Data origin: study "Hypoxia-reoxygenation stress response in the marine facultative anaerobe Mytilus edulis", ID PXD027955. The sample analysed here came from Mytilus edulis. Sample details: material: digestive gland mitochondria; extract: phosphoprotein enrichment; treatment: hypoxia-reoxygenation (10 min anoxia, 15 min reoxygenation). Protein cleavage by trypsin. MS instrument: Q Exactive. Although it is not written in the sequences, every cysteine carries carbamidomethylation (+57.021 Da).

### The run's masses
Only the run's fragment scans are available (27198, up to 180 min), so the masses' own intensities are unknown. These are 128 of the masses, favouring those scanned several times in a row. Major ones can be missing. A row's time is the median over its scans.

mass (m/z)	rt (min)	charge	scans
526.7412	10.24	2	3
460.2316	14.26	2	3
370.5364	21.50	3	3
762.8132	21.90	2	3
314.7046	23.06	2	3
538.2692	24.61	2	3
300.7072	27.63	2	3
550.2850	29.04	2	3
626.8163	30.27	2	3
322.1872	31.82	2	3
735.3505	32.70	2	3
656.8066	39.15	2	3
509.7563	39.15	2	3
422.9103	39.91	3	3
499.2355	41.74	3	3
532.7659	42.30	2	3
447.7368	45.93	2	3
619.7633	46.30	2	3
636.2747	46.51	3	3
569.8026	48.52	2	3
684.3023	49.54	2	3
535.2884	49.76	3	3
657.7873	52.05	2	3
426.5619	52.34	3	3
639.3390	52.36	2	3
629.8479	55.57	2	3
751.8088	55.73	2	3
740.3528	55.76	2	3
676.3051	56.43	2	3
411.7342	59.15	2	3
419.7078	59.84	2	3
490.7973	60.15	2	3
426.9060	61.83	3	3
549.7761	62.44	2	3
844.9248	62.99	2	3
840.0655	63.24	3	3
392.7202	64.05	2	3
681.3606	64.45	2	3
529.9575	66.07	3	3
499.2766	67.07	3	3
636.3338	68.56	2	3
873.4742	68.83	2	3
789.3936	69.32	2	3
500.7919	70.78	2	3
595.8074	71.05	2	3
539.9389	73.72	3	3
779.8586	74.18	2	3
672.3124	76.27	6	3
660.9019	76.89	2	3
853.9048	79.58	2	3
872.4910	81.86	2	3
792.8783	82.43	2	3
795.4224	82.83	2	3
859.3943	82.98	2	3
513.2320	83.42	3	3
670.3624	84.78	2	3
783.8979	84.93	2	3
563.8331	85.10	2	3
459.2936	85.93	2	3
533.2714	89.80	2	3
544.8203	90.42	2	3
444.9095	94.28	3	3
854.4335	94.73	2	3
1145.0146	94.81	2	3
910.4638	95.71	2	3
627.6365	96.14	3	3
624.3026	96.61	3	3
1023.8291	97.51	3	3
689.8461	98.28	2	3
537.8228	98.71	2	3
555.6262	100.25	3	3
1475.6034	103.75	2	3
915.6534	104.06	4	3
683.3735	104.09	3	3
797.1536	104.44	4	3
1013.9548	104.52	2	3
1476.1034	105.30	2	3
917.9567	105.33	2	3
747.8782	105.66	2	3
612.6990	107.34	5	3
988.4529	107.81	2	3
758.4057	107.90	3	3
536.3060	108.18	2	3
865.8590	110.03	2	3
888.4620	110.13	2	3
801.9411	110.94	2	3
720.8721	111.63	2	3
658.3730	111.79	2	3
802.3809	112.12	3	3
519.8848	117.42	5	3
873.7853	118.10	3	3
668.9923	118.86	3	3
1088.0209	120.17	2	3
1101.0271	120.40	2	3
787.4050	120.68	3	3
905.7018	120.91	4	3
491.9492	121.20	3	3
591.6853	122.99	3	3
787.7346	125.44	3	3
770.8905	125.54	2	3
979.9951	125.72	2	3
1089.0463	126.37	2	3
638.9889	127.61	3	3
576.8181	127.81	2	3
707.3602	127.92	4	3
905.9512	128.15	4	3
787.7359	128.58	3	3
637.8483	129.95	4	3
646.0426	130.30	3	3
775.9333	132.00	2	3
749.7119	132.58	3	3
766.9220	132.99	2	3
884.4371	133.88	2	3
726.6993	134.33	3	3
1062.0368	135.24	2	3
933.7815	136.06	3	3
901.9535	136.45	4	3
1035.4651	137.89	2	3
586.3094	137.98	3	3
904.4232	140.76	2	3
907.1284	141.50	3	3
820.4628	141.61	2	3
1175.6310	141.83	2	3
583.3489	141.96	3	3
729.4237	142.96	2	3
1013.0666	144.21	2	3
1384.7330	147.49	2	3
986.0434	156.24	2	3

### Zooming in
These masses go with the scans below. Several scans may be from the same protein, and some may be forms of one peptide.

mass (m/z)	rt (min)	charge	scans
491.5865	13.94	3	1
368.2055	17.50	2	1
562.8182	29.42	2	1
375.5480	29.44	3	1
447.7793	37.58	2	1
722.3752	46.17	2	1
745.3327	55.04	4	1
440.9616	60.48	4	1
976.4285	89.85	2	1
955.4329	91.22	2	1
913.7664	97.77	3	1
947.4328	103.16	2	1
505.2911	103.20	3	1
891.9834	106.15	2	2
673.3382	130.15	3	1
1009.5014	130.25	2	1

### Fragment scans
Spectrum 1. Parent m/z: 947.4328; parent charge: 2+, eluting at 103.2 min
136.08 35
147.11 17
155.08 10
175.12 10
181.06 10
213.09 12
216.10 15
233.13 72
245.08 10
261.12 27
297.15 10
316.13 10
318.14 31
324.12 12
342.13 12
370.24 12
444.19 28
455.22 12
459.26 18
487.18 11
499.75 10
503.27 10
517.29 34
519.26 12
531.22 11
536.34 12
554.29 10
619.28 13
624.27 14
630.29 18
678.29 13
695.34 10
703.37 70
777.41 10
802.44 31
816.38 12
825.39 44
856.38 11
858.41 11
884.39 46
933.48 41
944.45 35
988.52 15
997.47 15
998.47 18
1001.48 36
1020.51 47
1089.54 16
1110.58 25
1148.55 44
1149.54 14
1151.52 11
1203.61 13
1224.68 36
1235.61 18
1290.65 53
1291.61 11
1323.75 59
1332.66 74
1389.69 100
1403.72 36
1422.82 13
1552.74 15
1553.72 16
Top candidate: EDPYGPSQSMVWEQIK, secure, 99%
Protein: HIG1 domain-containing protein (MEDL_9820, A0A8S3QF66)
Fragment matches: 147.11 (y1), 517.29 (y4), 703.37 (y5), 802.44 (y6), 933.48 (y7), 1020.51 (y8), 1235.61 (y10), 1332.66 (y11), 1389.69 (y12), 695.34 (y12 2+), 1552.74 (y13), 825.39 (y14 2+), 245.08 (b2), 342.13 (b3), 370.24 (y3-H2O), 324.12 (b3-H2O), 487.18 (b4-H2O), 318.14 (int(PYG)), 444.19 (int(WEQ)), 531.22 (int(PSQSM)), 630.29 (int(PSQSMV)), 136.08 (imm. Y)

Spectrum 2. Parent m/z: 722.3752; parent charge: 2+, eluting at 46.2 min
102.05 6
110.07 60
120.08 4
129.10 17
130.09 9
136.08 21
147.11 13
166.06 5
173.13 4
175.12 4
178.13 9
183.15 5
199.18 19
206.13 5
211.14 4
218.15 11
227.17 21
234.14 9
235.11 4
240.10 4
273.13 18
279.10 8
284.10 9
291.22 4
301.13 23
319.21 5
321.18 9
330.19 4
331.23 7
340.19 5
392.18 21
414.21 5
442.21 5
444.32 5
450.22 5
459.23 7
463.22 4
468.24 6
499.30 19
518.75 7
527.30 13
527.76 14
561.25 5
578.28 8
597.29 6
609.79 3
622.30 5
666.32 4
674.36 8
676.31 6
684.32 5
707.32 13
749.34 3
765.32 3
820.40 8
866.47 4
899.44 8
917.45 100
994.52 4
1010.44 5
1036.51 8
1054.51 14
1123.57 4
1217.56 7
Top candidate: LLYHPIEQESSK, secure, 99%
Protein: MRPS27 (MEDL_52576, A0A8S3UC83)
Fragment matches: 147.11 (y1), 234.14 (y2), 321.18 (y3), 450.22 (y4), 578.28 (y5), 707.32 (y6), 820.40 (y7), 917.45 (y8), 459.23 (y8 2+), 1054.51 (y9), 527.76 (y9 2+), 1217.56 (y10), 227.17 (b2), 527.30 (b4), 866.47 (b7), 994.52 (b8), 1123.57 (b9), 129.10 (y1-H2O), 130.09 (y1-NH3), 561.25 (y5-NH3), 899.44 (y8-H2O), 1036.51 (y9-H2O), 518.75 (y9-H2O 2+), 597.29 (b10-NH3 2+), 199.18 (a2), 499.30 (a4), 183.15 (int(PI-CO)), 211.14 (int(PI)), 273.13 (int(YH-CO)), 301.13 (int(YH)), 340.19 (int(PIE)), 414.21 (int(LYH)), 468.24 (int(PIEQ)), 684.32 (int(PIEQES)), 102.05 (imm. E), 110.07 (imm. H), 136.08 (imm. Y)

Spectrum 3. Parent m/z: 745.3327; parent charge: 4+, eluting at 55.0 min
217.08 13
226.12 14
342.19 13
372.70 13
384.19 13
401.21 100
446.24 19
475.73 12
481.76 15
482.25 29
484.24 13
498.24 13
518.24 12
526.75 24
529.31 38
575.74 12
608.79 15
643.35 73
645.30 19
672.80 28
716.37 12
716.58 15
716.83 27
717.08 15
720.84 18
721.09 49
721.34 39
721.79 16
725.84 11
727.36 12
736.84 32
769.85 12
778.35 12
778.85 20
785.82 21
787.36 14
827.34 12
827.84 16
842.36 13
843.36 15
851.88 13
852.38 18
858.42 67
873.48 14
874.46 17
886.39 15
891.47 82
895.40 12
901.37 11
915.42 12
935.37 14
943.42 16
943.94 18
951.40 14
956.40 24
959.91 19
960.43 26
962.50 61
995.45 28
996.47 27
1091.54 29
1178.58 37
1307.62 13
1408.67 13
Top candidate: ANRAS(+79.97)YVNHGYEQTESEAFTNKPER, probable, 95%
Protein: Uncharacterized protein (MEDL_67602, A0A8S3VHP3)
Fragment matches: 401.21 (y3), 529.31 (y4), 643.35 (y5), 372.70 (y6 2+), 891.47 (y7), 446.24 (y7 2+), 962.50 (y8), 481.76 (y8 2+), 1091.54 (y9), 1178.58 (y10), 1307.62 (y11), 1408.67 (y12), 943.42 (y16 2+), 342.19 (b3), 842.36 (b7), 956.40 (b8), 575.74 (b10 2+), 721.79 (b12 2+), 785.82 (b13 2+), 384.19 (y3-NH3), 727.36 (y6-NH3), 482.25 (b5-H3PO4), 645.30 (b6-H3PO4), 858.42 (b8-H3PO4), 498.24 (b9-H3PO4 2+), 526.75 (b10-H3PO4 2+), 672.80 (b12-H3PO4 2+), 736.84 (b13-H3PO4 2+), 787.36 (b14-H3PO4 2+), 827.34 (b14-H2O 2+), 827.84 (b14-NH3 2+), 851.88 (b15-H3PO4 2+), 895.40 (b16-H3PO4 2+), 935.37 (b16-H2O 2+), 959.91 (b17-H3PO4 2+), 720.84 (p-H3PO4 4+), 217.08 (int(ES)), 721.09 (p-H3PO4 4+ isotope), 721.34 (p-H3PO4 4+ 2nd isotope), 852.38 (b15-H3PO4 2+ isotope)

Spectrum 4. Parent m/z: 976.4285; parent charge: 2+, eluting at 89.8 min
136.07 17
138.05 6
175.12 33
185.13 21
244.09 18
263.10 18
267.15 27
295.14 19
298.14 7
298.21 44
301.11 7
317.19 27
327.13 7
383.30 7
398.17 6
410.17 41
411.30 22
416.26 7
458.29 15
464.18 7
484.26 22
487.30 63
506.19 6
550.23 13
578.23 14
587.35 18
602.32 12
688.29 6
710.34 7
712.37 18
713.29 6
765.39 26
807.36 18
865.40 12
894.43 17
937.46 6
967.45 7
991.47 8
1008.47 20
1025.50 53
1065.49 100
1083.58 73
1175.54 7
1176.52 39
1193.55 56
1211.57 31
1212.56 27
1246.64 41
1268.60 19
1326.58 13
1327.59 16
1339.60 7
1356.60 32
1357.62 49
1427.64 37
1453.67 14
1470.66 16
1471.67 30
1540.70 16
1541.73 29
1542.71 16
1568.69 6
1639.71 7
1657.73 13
Top candidate: FFDANYQGNEYDAVAAR selected as M+1, favoured, 80% / FFDAN(+0.98)YQGNEYDAVAAR, outside chance, 5% / anything else, outside chance, 15%
Protein: Microtubule-associated protein RP/EB family member 1 (MEDL_23786, A0A8S3RY54)
Fragment matches under the best match: 175.12 (y1), 317.19 (y3), 416.26 (y4), 487.30 (y5), 602.32 (y6), 765.39 (y7), 894.43 (y8), 1008.47 (y9), 1065.49 (y10), 1193.55 (y11), 1356.60 (y12), 1470.66 (y13), 295.14 (b2), 410.17 (b3), 1175.54 (y11-H2O), 1176.52 (y11-NH3), 1339.60 (y12-NH3), 1639.71 (y15-NH3), 578.23 (b5-NH3), 267.15 (a2), 244.09 (int(NE)), 263.10 (int(FD)), 301.11 (int(DAN)), 464.18 (int(DANY)), 136.07 (imm. Y), 1471.67 (y13 isotope)

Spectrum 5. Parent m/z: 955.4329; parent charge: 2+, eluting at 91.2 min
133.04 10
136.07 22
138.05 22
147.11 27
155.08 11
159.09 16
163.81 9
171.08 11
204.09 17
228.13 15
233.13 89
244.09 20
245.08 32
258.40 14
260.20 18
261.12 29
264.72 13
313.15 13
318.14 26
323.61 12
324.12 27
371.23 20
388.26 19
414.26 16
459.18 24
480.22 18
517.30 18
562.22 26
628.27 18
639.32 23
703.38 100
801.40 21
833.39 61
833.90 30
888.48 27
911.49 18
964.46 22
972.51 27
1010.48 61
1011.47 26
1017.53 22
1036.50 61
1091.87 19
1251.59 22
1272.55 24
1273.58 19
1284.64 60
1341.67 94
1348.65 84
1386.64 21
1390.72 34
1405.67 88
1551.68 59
Against scan 1, the neutral mass is about 16.00 Da heavier. The peaks in common include scan 1's b2, y1, y4 and y5. Moved by the same mass, divided by the ion's charge: that scan's y8 to 1036.50, y10 to 1251.59, y11 to 1348.65, y12 to 1405.67, y14 2+ to 833.39.
Top candidate: EDPYGPSQSM(+15.99)VWEQIK, secure, 99%
Protein: HIG1 domain-containing protein (MEDL_9820, A0A8S3QF66)
Fragment matches: 147.11 (y1), 260.20 (y2), 388.26 (y3), 517.30 (y4), 703.38 (y5), 1036.50 (y8), 1251.59 (y10), 1348.65 (y11), 1405.67 (y12), 833.39 (y14 2+), 245.08 (b2), 562.22 (b5), 371.23 (y3-NH3), 972.51 (y8-CH4SO), 1341.67 (y12-CH4SO), 801.40 (y14-CH4SO 2+), 324.12 (b3-H2O), 313.15 (int(PSQ)), 318.14 (int(PYG)), 136.07 (imm. Y), 159.09 (imm. W)

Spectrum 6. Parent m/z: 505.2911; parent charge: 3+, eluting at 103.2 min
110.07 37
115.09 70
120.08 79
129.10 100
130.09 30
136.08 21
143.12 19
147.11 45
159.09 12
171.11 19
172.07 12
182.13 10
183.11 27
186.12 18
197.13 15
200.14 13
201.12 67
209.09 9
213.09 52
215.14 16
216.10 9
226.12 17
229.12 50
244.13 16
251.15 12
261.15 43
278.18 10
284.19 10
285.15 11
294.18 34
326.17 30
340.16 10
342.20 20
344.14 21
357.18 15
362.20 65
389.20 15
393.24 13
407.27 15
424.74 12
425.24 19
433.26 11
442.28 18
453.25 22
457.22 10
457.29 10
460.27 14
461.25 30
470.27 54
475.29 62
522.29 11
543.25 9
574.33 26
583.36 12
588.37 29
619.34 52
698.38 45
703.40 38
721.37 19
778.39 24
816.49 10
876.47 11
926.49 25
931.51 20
Top candidate: GKGNILDLDILTNK, secure, 99%
Protein: MRPS27 (MEDL_52576, A0A8S3UC83)
Fragment matches: 147.11 (y1), 261.15 (y2), 362.20 (y3), 475.29 (y4), 588.37 (y5), 703.40 (y6), 816.49 (y7), 931.51 (y8), 186.12 (b2), 470.27 (b5), 583.36 (b6), 698.38 (b7), 926.49 (b9), 129.10 (y1-H2O), 130.09 (y1-NH3), 244.13 (y2-NH3), 226.12 (b3-NH3), 340.16 (b4-NH3), 453.25 (b5-NH3), 442.28 (a5), 285.15 (int(GNI)), 342.20 (int(ILD)), 344.14 (int(DLD))

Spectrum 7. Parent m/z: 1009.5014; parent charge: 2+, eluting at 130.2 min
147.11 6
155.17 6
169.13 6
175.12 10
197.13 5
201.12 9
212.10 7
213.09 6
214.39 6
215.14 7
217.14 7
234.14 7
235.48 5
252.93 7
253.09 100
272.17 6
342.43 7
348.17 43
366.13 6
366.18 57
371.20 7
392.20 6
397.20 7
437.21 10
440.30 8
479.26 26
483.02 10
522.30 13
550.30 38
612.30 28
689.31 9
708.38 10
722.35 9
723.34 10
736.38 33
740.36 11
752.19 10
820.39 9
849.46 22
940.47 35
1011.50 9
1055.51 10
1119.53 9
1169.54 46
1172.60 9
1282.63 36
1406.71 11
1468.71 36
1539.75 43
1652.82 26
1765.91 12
Top candidate: HDILAWLNDSIQTNYSK, secure, 99%
Protein: Microtubule-associated protein RP/EB family member 1 (MEDL_23786, A0A8S3RY54)
Fragment matches: 147.11 (y1), 234.14 (y2), 397.20 (y3), 612.30 (y5), 740.36 (y6), 940.47 (y8), 1055.51 (y9), 1169.54 (y10), 1282.63 (y11), 1468.71 (y12), 1539.75 (y13), 1652.82 (y14), 1765.91 (y15), 253.09 (b2), 366.18 (b3), 479.26 (b4), 550.30 (b5), 736.38 (b6), 849.46 (b7), 1406.71 (b12), 722.35 (y6-H2O), 348.17 (b3-H2O), 522.30 (a5), 708.38 (a6), 201.12 (int(SI))

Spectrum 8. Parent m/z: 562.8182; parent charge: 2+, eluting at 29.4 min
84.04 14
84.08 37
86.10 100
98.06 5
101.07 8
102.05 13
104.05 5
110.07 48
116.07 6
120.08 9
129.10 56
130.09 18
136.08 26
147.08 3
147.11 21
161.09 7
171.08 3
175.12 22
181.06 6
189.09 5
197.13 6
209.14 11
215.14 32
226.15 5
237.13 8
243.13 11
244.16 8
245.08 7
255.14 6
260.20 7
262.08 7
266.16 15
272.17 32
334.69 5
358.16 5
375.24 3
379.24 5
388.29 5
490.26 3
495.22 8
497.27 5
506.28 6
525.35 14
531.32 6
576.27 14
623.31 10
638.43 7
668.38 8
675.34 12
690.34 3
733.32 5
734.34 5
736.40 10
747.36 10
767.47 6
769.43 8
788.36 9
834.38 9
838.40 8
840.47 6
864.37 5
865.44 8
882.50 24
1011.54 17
Top candidate: IEDEIHKLK, secure, 99%
Protein: MRPS27 (MEDL_52576, A0A8S3UC83)
Fragment matches: 147.11 (y1), 260.20 (y2), 388.29 (y3), 525.35 (y4), 638.43 (y5), 767.47 (y6), 882.50 (y7), 1011.54 (y8), 506.28 (y8 2+), 243.13 (b2), 358.16 (b3), 865.44 (b7), 129.10 (y1-H2O), 130.09 (y1-NH3), 375.24 (y6-H2O 2+), 497.27 (y8-H2O 2+), 215.14 (a2), 245.08 (int(ED)), 266.16 (int(HK)), 379.24 (int(IHK)), 495.22 (int(DEIH)), 84.04 (imm. E-H2O), 84.08 (imm. K-NH3), 86.10 (imm. L/I), 102.05 (imm. E), 110.07 (imm. H)

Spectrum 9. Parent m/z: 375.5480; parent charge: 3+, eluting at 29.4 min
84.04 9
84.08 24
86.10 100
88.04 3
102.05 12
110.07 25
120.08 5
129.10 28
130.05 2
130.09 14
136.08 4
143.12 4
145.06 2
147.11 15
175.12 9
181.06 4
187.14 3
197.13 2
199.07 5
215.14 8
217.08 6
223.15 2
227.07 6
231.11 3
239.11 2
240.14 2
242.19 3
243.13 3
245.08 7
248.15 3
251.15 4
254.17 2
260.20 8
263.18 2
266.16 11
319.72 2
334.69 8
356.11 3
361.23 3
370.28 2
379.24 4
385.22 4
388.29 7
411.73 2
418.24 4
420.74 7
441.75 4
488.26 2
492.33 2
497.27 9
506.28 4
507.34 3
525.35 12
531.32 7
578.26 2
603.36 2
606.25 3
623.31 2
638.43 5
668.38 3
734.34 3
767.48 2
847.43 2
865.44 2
Same neutral mass as scan 8, at another charge and at about the same time. Recurring here: that scan's b7, y1, y2, y3, y4, y5, y6 and y8 2+.
Top candidate: IEDEIHKLK, secure, 99%
Protein: MRPS27 (MEDL_52576, A0A8S3UC83)
Fragment matches: 147.11 (y1), 260.20 (y2), 388.29 (y3), 525.35 (y4), 263.18 (y4 2+), 638.43 (y5), 319.72 (y5 2+), 767.48 (y6), 441.75 (y7 2+), 506.28 (y8 2+), 243.13 (b2), 865.44 (b7), 129.10 (y1-H2O), 130.09 (y1-NH3), 242.19 (y2-H2O), 370.28 (y3-H2O), 507.34 (y4-H2O), 497.27 (y8-H2O 2+), 847.43 (b7-H2O), 215.14 (a2), 217.08 (int(ED-CO)), 223.15 (int(IH-CO)), 227.07 (int(ED-H2O)), 245.08 (int(ED)), 251.15 (int(IH)), 266.16 (int(HK)), 379.24 (int(IHK)), 84.04 (imm. E-H2O), 84.08 (imm. K-NH3), 86.10 (imm. L/I), 88.04 (imm. D), 102.05 (imm. E), 110.07 (imm. H)

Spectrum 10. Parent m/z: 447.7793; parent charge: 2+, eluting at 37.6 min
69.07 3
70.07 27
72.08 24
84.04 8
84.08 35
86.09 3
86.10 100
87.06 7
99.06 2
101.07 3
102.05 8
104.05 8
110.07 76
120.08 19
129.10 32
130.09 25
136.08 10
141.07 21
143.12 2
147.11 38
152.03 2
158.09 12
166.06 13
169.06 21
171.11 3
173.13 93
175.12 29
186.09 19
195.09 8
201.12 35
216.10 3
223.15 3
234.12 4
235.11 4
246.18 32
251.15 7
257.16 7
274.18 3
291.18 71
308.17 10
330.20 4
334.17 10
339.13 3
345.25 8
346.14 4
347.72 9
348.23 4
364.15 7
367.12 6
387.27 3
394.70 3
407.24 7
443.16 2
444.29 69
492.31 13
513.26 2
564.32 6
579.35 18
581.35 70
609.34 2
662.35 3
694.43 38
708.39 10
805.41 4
Top candidate: SIIHGIVR, secure, 99%
Protein: MRPS27 (MEDL_52576, A0A8S3UC83)
Fragment matches: 175.12 (y1), 274.18 (y2), 387.27 (y3), 444.29 (y4), 581.35 (y5), 291.18 (y5 2+), 694.43 (y6), 347.72 (y6 2+), 201.12 (b2), 158.09 (y1-NH3), 257.16 (y2-NH3), 564.32 (y5-NH3), 173.13 (a2), 143.12 (int(GI-CO)), 171.11 (int(GI)), 195.09 (int(HG)), 223.15 (int(IH-CO)), 251.15 (int(IH)), 308.17 (int(IHG)), 407.24 (int(HGIV)), 72.08 (imm. V), 86.10 (imm. L/I), 110.07 (imm. H)

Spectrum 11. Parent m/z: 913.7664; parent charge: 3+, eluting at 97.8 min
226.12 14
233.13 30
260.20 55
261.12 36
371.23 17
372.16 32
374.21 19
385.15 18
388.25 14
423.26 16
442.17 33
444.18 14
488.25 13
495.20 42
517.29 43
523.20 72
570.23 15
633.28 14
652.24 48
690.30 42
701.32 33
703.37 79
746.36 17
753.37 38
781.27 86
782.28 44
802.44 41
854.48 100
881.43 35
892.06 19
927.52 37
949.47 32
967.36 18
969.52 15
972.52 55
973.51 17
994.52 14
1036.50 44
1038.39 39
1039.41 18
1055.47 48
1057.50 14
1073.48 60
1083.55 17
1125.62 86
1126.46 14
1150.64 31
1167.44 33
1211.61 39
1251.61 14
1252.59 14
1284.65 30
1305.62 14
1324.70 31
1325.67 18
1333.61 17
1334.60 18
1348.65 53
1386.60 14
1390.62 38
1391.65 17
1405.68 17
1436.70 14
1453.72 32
Top candidate: ESWGQIKEDPYGPSQSM(+15.99)VWEQIK selected as M+1, secure, 99%
Protein: HIG1 domain-containing protein (MEDL_9820, A0A8S3QF66)
Fragment matches: 260.20 (y2), 388.25 (y3), 517.29 (y4), 703.37 (y5), 802.44 (y6), 949.47 (y7), 1036.50 (y8), 1251.61 (y10), 1348.65 (y11), 1405.68 (y12), 701.32 (b6), 1073.48 (b9), 1333.61 (b11), 1390.62 (b12), 371.23 (y3-NH3), 972.52 (y8-CH4SO), 1284.65 (y11-CH4SO), 1252.59 (y21-H2O 2+), 385.15 (b3-H2O), 442.17 (b4-H2O), 570.23 (b5-H2O), 1055.47 (b9-H2O), 372.16 (int(WGQ)), 444.18 (int(WEQ)), 1334.60 (b11 isotope)

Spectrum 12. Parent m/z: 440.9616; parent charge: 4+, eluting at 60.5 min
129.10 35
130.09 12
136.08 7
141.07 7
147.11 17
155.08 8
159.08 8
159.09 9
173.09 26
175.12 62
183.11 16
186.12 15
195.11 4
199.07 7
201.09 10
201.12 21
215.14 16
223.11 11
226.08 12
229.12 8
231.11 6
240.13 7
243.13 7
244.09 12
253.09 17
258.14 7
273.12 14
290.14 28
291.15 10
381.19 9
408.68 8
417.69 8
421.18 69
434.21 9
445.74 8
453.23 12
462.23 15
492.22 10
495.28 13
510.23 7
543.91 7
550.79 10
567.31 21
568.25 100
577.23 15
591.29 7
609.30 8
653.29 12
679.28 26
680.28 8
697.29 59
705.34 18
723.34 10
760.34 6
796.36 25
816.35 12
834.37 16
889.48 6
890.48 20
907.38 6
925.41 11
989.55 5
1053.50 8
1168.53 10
Top candidate: IENVHDKEVEFMDR, secure, 99%
Protein: MRPS27 (MEDL_52576, A0A8S3UC83)
Fragment matches: 175.12 (y1), 290.14 (y2), 421.18 (y3), 568.25 (y4), 697.29 (y5), 796.36 (y6), 925.41 (y7), 1053.50 (y8), 1168.53 (y9), 653.29 (y10 2+), 243.13 (b2), 273.12 (y2-NH3), 679.28 (y5-H2O), 215.14 (a2), 201.12 (int(EV-CO)), 226.08 (int(EN-H2O)), 229.12 (int(EV)), 240.13 (int(KE-H2O)), 244.09 (int(EN)), 253.09 (int(HD)), 258.14 (int(KE)), 381.19 (int(HDK))

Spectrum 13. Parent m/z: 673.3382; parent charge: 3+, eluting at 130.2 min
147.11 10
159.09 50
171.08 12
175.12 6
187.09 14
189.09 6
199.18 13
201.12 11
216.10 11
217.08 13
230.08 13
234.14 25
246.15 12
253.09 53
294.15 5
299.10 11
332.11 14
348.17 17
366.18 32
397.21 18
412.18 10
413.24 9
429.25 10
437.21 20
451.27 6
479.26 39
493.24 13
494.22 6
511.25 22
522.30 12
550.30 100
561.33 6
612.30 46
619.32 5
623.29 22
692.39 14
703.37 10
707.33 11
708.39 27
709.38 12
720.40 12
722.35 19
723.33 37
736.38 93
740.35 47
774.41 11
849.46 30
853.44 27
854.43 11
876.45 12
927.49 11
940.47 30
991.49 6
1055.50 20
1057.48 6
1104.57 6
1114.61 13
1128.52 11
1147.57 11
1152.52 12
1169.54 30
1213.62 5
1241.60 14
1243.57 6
Same neutral mass as scan 7, at another charge and at about the same time. Recurring here: scan 7's y1, y2, y3, y5, y6, y8, y9 and y10.
Top candidate: HDILAWLNDSIQTNYSK, secure, 99%
Protein: Microtubule-associated protein RP/EB family member 1 (MEDL_23786, A0A8S3RY54)
Fragment matches: 147.11 (y1), 234.14 (y2), 397.21 (y3), 511.25 (y4), 612.30 (y5), 740.35 (y6), 853.44 (y7), 940.47 (y8), 1055.50 (y9), 1169.54 (y10), 253.09 (b2), 366.18 (b3), 479.26 (b4), 550.30 (b5), 736.38 (b6), 849.46 (b7), 493.24 (y4-H2O), 494.22 (y4-NH3), 722.35 (y6-H2O), 723.33 (y6-NH3), 1152.52 (y10-NH3), 348.17 (b3-H2O), 1147.57 (b10-H2O), 451.27 (a4), 522.30 (a5), 708.39 (a6), 201.12 (int(SI)), 216.10 (int(TN)), 230.08 (int(ND)), 413.24 (int(DILA)), 159.09 (imm. W)

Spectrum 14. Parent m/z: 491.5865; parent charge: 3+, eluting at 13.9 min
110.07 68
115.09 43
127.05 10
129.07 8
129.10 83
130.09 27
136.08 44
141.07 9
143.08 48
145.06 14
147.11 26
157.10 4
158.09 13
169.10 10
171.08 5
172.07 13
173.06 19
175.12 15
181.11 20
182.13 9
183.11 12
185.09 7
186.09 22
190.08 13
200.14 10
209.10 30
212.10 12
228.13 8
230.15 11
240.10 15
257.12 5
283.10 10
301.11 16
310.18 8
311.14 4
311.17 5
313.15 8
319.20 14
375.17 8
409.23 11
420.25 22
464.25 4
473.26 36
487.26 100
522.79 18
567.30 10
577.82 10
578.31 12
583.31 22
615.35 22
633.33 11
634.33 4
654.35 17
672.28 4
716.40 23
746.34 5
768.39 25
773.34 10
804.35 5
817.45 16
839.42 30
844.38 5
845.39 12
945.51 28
Top candidate: DGQQVGATTKPTNR, secure, 99%
Protein: Microtubule-associated protein RP/EB family member 1 (MEDL_23786, A0A8S3RY54)
Fragment matches: 175.12 (y1), 487.26 (y4), 615.35 (y5), 716.40 (y6), 817.45 (y7), 409.23 (y7 2+), 945.51 (y9), 473.26 (y9 2+), 522.79 (y10 2+), 173.06 (b2), 301.11 (b3), 158.09 (y1-NH3), 464.25 (y9-H2O 2+), 577.82 (y11-H2O 2+), 578.31 (y11-NH3 2+), 283.10 (b3-H2O), 145.06 (a2), 228.13 (int(VGA)), 313.15 (int(PTN))

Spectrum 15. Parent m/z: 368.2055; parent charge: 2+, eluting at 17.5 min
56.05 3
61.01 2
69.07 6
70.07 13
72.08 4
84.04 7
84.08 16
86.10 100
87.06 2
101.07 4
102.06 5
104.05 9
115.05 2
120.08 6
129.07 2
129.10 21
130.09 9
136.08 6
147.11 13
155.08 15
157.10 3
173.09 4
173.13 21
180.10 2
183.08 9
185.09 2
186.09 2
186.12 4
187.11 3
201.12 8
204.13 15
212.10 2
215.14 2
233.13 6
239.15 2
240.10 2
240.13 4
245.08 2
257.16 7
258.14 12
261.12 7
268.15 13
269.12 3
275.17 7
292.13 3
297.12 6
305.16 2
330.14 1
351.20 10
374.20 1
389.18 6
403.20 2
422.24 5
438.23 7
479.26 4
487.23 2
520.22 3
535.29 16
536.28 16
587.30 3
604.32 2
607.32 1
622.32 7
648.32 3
Top candidate: LSYAPGK, outside chance, 15% / LSGLSMK, outside chance, 15% / ISGPFSK, outside chance, 5% / anything else, favoured, 65%
The evidence is split between these peptides.
Fragment matches under the best match: 147.11 (y1), 204.13 (y2), 535.29 (y5), 268.15 (y5 2+), 622.32 (y6), 201.12 (b2), 129.10 (y1-H2O), 130.09 (y1-NH3), 186.12 (y2-H2O), 187.11 (y2-NH3), 173.13 (a2), 155.08 (int(PG)), 389.18 (int(YAPG)), 70.07 (imm. P), 84.08 (imm. K-NH3), 86.10 (imm. L/I), 136.08 (imm. Y)

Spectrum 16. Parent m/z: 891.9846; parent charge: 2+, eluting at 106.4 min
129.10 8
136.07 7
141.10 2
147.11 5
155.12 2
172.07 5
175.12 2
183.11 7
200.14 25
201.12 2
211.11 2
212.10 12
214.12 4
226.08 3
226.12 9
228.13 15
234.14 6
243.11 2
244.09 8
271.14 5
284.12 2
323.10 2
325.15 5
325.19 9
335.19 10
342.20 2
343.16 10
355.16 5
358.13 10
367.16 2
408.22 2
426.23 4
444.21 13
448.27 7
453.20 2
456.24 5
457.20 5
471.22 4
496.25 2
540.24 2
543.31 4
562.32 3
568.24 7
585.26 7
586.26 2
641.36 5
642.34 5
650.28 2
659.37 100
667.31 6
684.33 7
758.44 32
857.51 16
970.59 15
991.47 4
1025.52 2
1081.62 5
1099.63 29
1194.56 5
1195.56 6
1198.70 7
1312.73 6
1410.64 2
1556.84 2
Top candidate: NIDQNVELVVPNLTSK, secure, 99%
Protein: Uncharacterized protein (MEDL_67602, A0A8S3VHP3)
Fragment matches: 147.11 (y1), 234.14 (y2), 335.19 (y3), 448.27 (y4), 562.32 (y5), 659.37 (y6), 758.44 (y7), 857.51 (y8), 970.59 (y9), 1099.63 (y10), 1198.70 (y11), 1312.73 (y12), 228.13 (b2), 343.16 (b3), 471.22 (b4), 585.26 (b5), 684.33 (b6), 1025.52 (b9), 129.10 (y1-H2O), 641.36 (y6-H2O), 642.34 (y6-NH3), 1081.62 (y10-H2O), 211.11 (b2-NH3), 325.15 (b3-H2O), 453.20 (b4-H2O), 568.24 (b5-NH3), 667.31 (b6-NH3), 200.14 (a2), 212.10 (int(PN)), 214.12 (int(NV)), 243.11 (int(QN)), 244.09 (int(DQ)), 325.19 (int(PNL)), 358.13 (int(DQN)), 426.23 (int(PNLT)), 456.24 (int(NVEL)), 457.20 (int(DQNV))

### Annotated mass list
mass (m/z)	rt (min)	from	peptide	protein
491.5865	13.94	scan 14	DGQQVGATTKPTNR	Microtubule-associated protein RP/EB family member 1 (A0A8S3RY54)
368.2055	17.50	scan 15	LSYAPGK (only a guess)	-
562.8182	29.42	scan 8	IEDEIHKLK	MRPS27 (A0A8S3UC83)
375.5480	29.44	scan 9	IEDEIHKLK	MRPS27 (A0A8S3UC83)
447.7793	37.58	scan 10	SIIHGIVR	MRPS27 (A0A8S3UC83)
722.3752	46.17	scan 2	LLYHPIEQESSK	MRPS27 (A0A8S3UC83)
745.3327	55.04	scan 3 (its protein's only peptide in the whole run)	ANRAS(+79.97)YVNHGYEQTESEAFTNKPER	Uncharacterized protein (A0A8S3VHP3) (rests on one peptide)
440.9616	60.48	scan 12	IENVHDKEVEFMDR	MRPS27 (A0A8S3UC83)
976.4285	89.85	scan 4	FFDANYQGNEYDAVAAR selected as M+1 (modification uncertain)	Microtubule-associated protein RP/EB family member 1 (A0A8S3RY54)
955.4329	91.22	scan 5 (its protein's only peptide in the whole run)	EDPYGPSQSM(+15.99)VWEQIK	HIG1 domain-containing protein (A0A8S3QF66) (rests on one peptide)
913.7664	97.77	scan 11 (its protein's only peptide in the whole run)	ESWGQIKEDPYGPSQSM(+15.99)VWEQIK selected as M+1	HIG1 domain-containing protein (A0A8S3QF66) (rests on one peptide)
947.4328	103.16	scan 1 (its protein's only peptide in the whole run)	EDPYGPSQSMVWEQIK	HIG1 domain-containing protein (A0A8S3QF66) (rests on one peptide)
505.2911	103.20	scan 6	GKGNILDLDILTNK	MRPS27 (A0A8S3UC83)
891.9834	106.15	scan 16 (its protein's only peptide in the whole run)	NIDQNVELVVPNLTSK	Uncharacterized protein (A0A8S3VHP3) (rests on one peptide)
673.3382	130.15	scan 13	HDILAWLNDSIQTNYSK	Microtubule-associated protein RP/EB family member 1 (A0A8S3RY54)
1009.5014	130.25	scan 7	HDILAWLNDSIQTNYSK	Microtubule-associated protein RP/EB family member 1 (A0A8S3RY54)

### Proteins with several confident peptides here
- Scans 1, 5 and 11: 2 peptides of HIG1 domain-containing protein (MEDL_9820, A0A8S3QF66). These scans cover residues 71-93 of its 179 residues.
- Scans 2, 6, 8, 9, 10 and 12: 5 peptides of MRPS27 (MEDL_52576, A0A8S3UC83). These scans cover residues 67-94, 111-118, 193-204 and 322-330 of its 479 residues.
- Scans 3 and 16: 2 peptides of Uncharacterized protein (MEDL_67602, A0A8S3VHP3). These scans cover residues 89-113 and 165-180 of its 225 residues.
- Scans 4, 7, 13 and 14: 3 peptides of Microtubule-associated protein RP/EB family member 1 (MEDL_23786, A0A8S3RY54). These scans cover residues 221-237 and 317-347 of its 473 residues.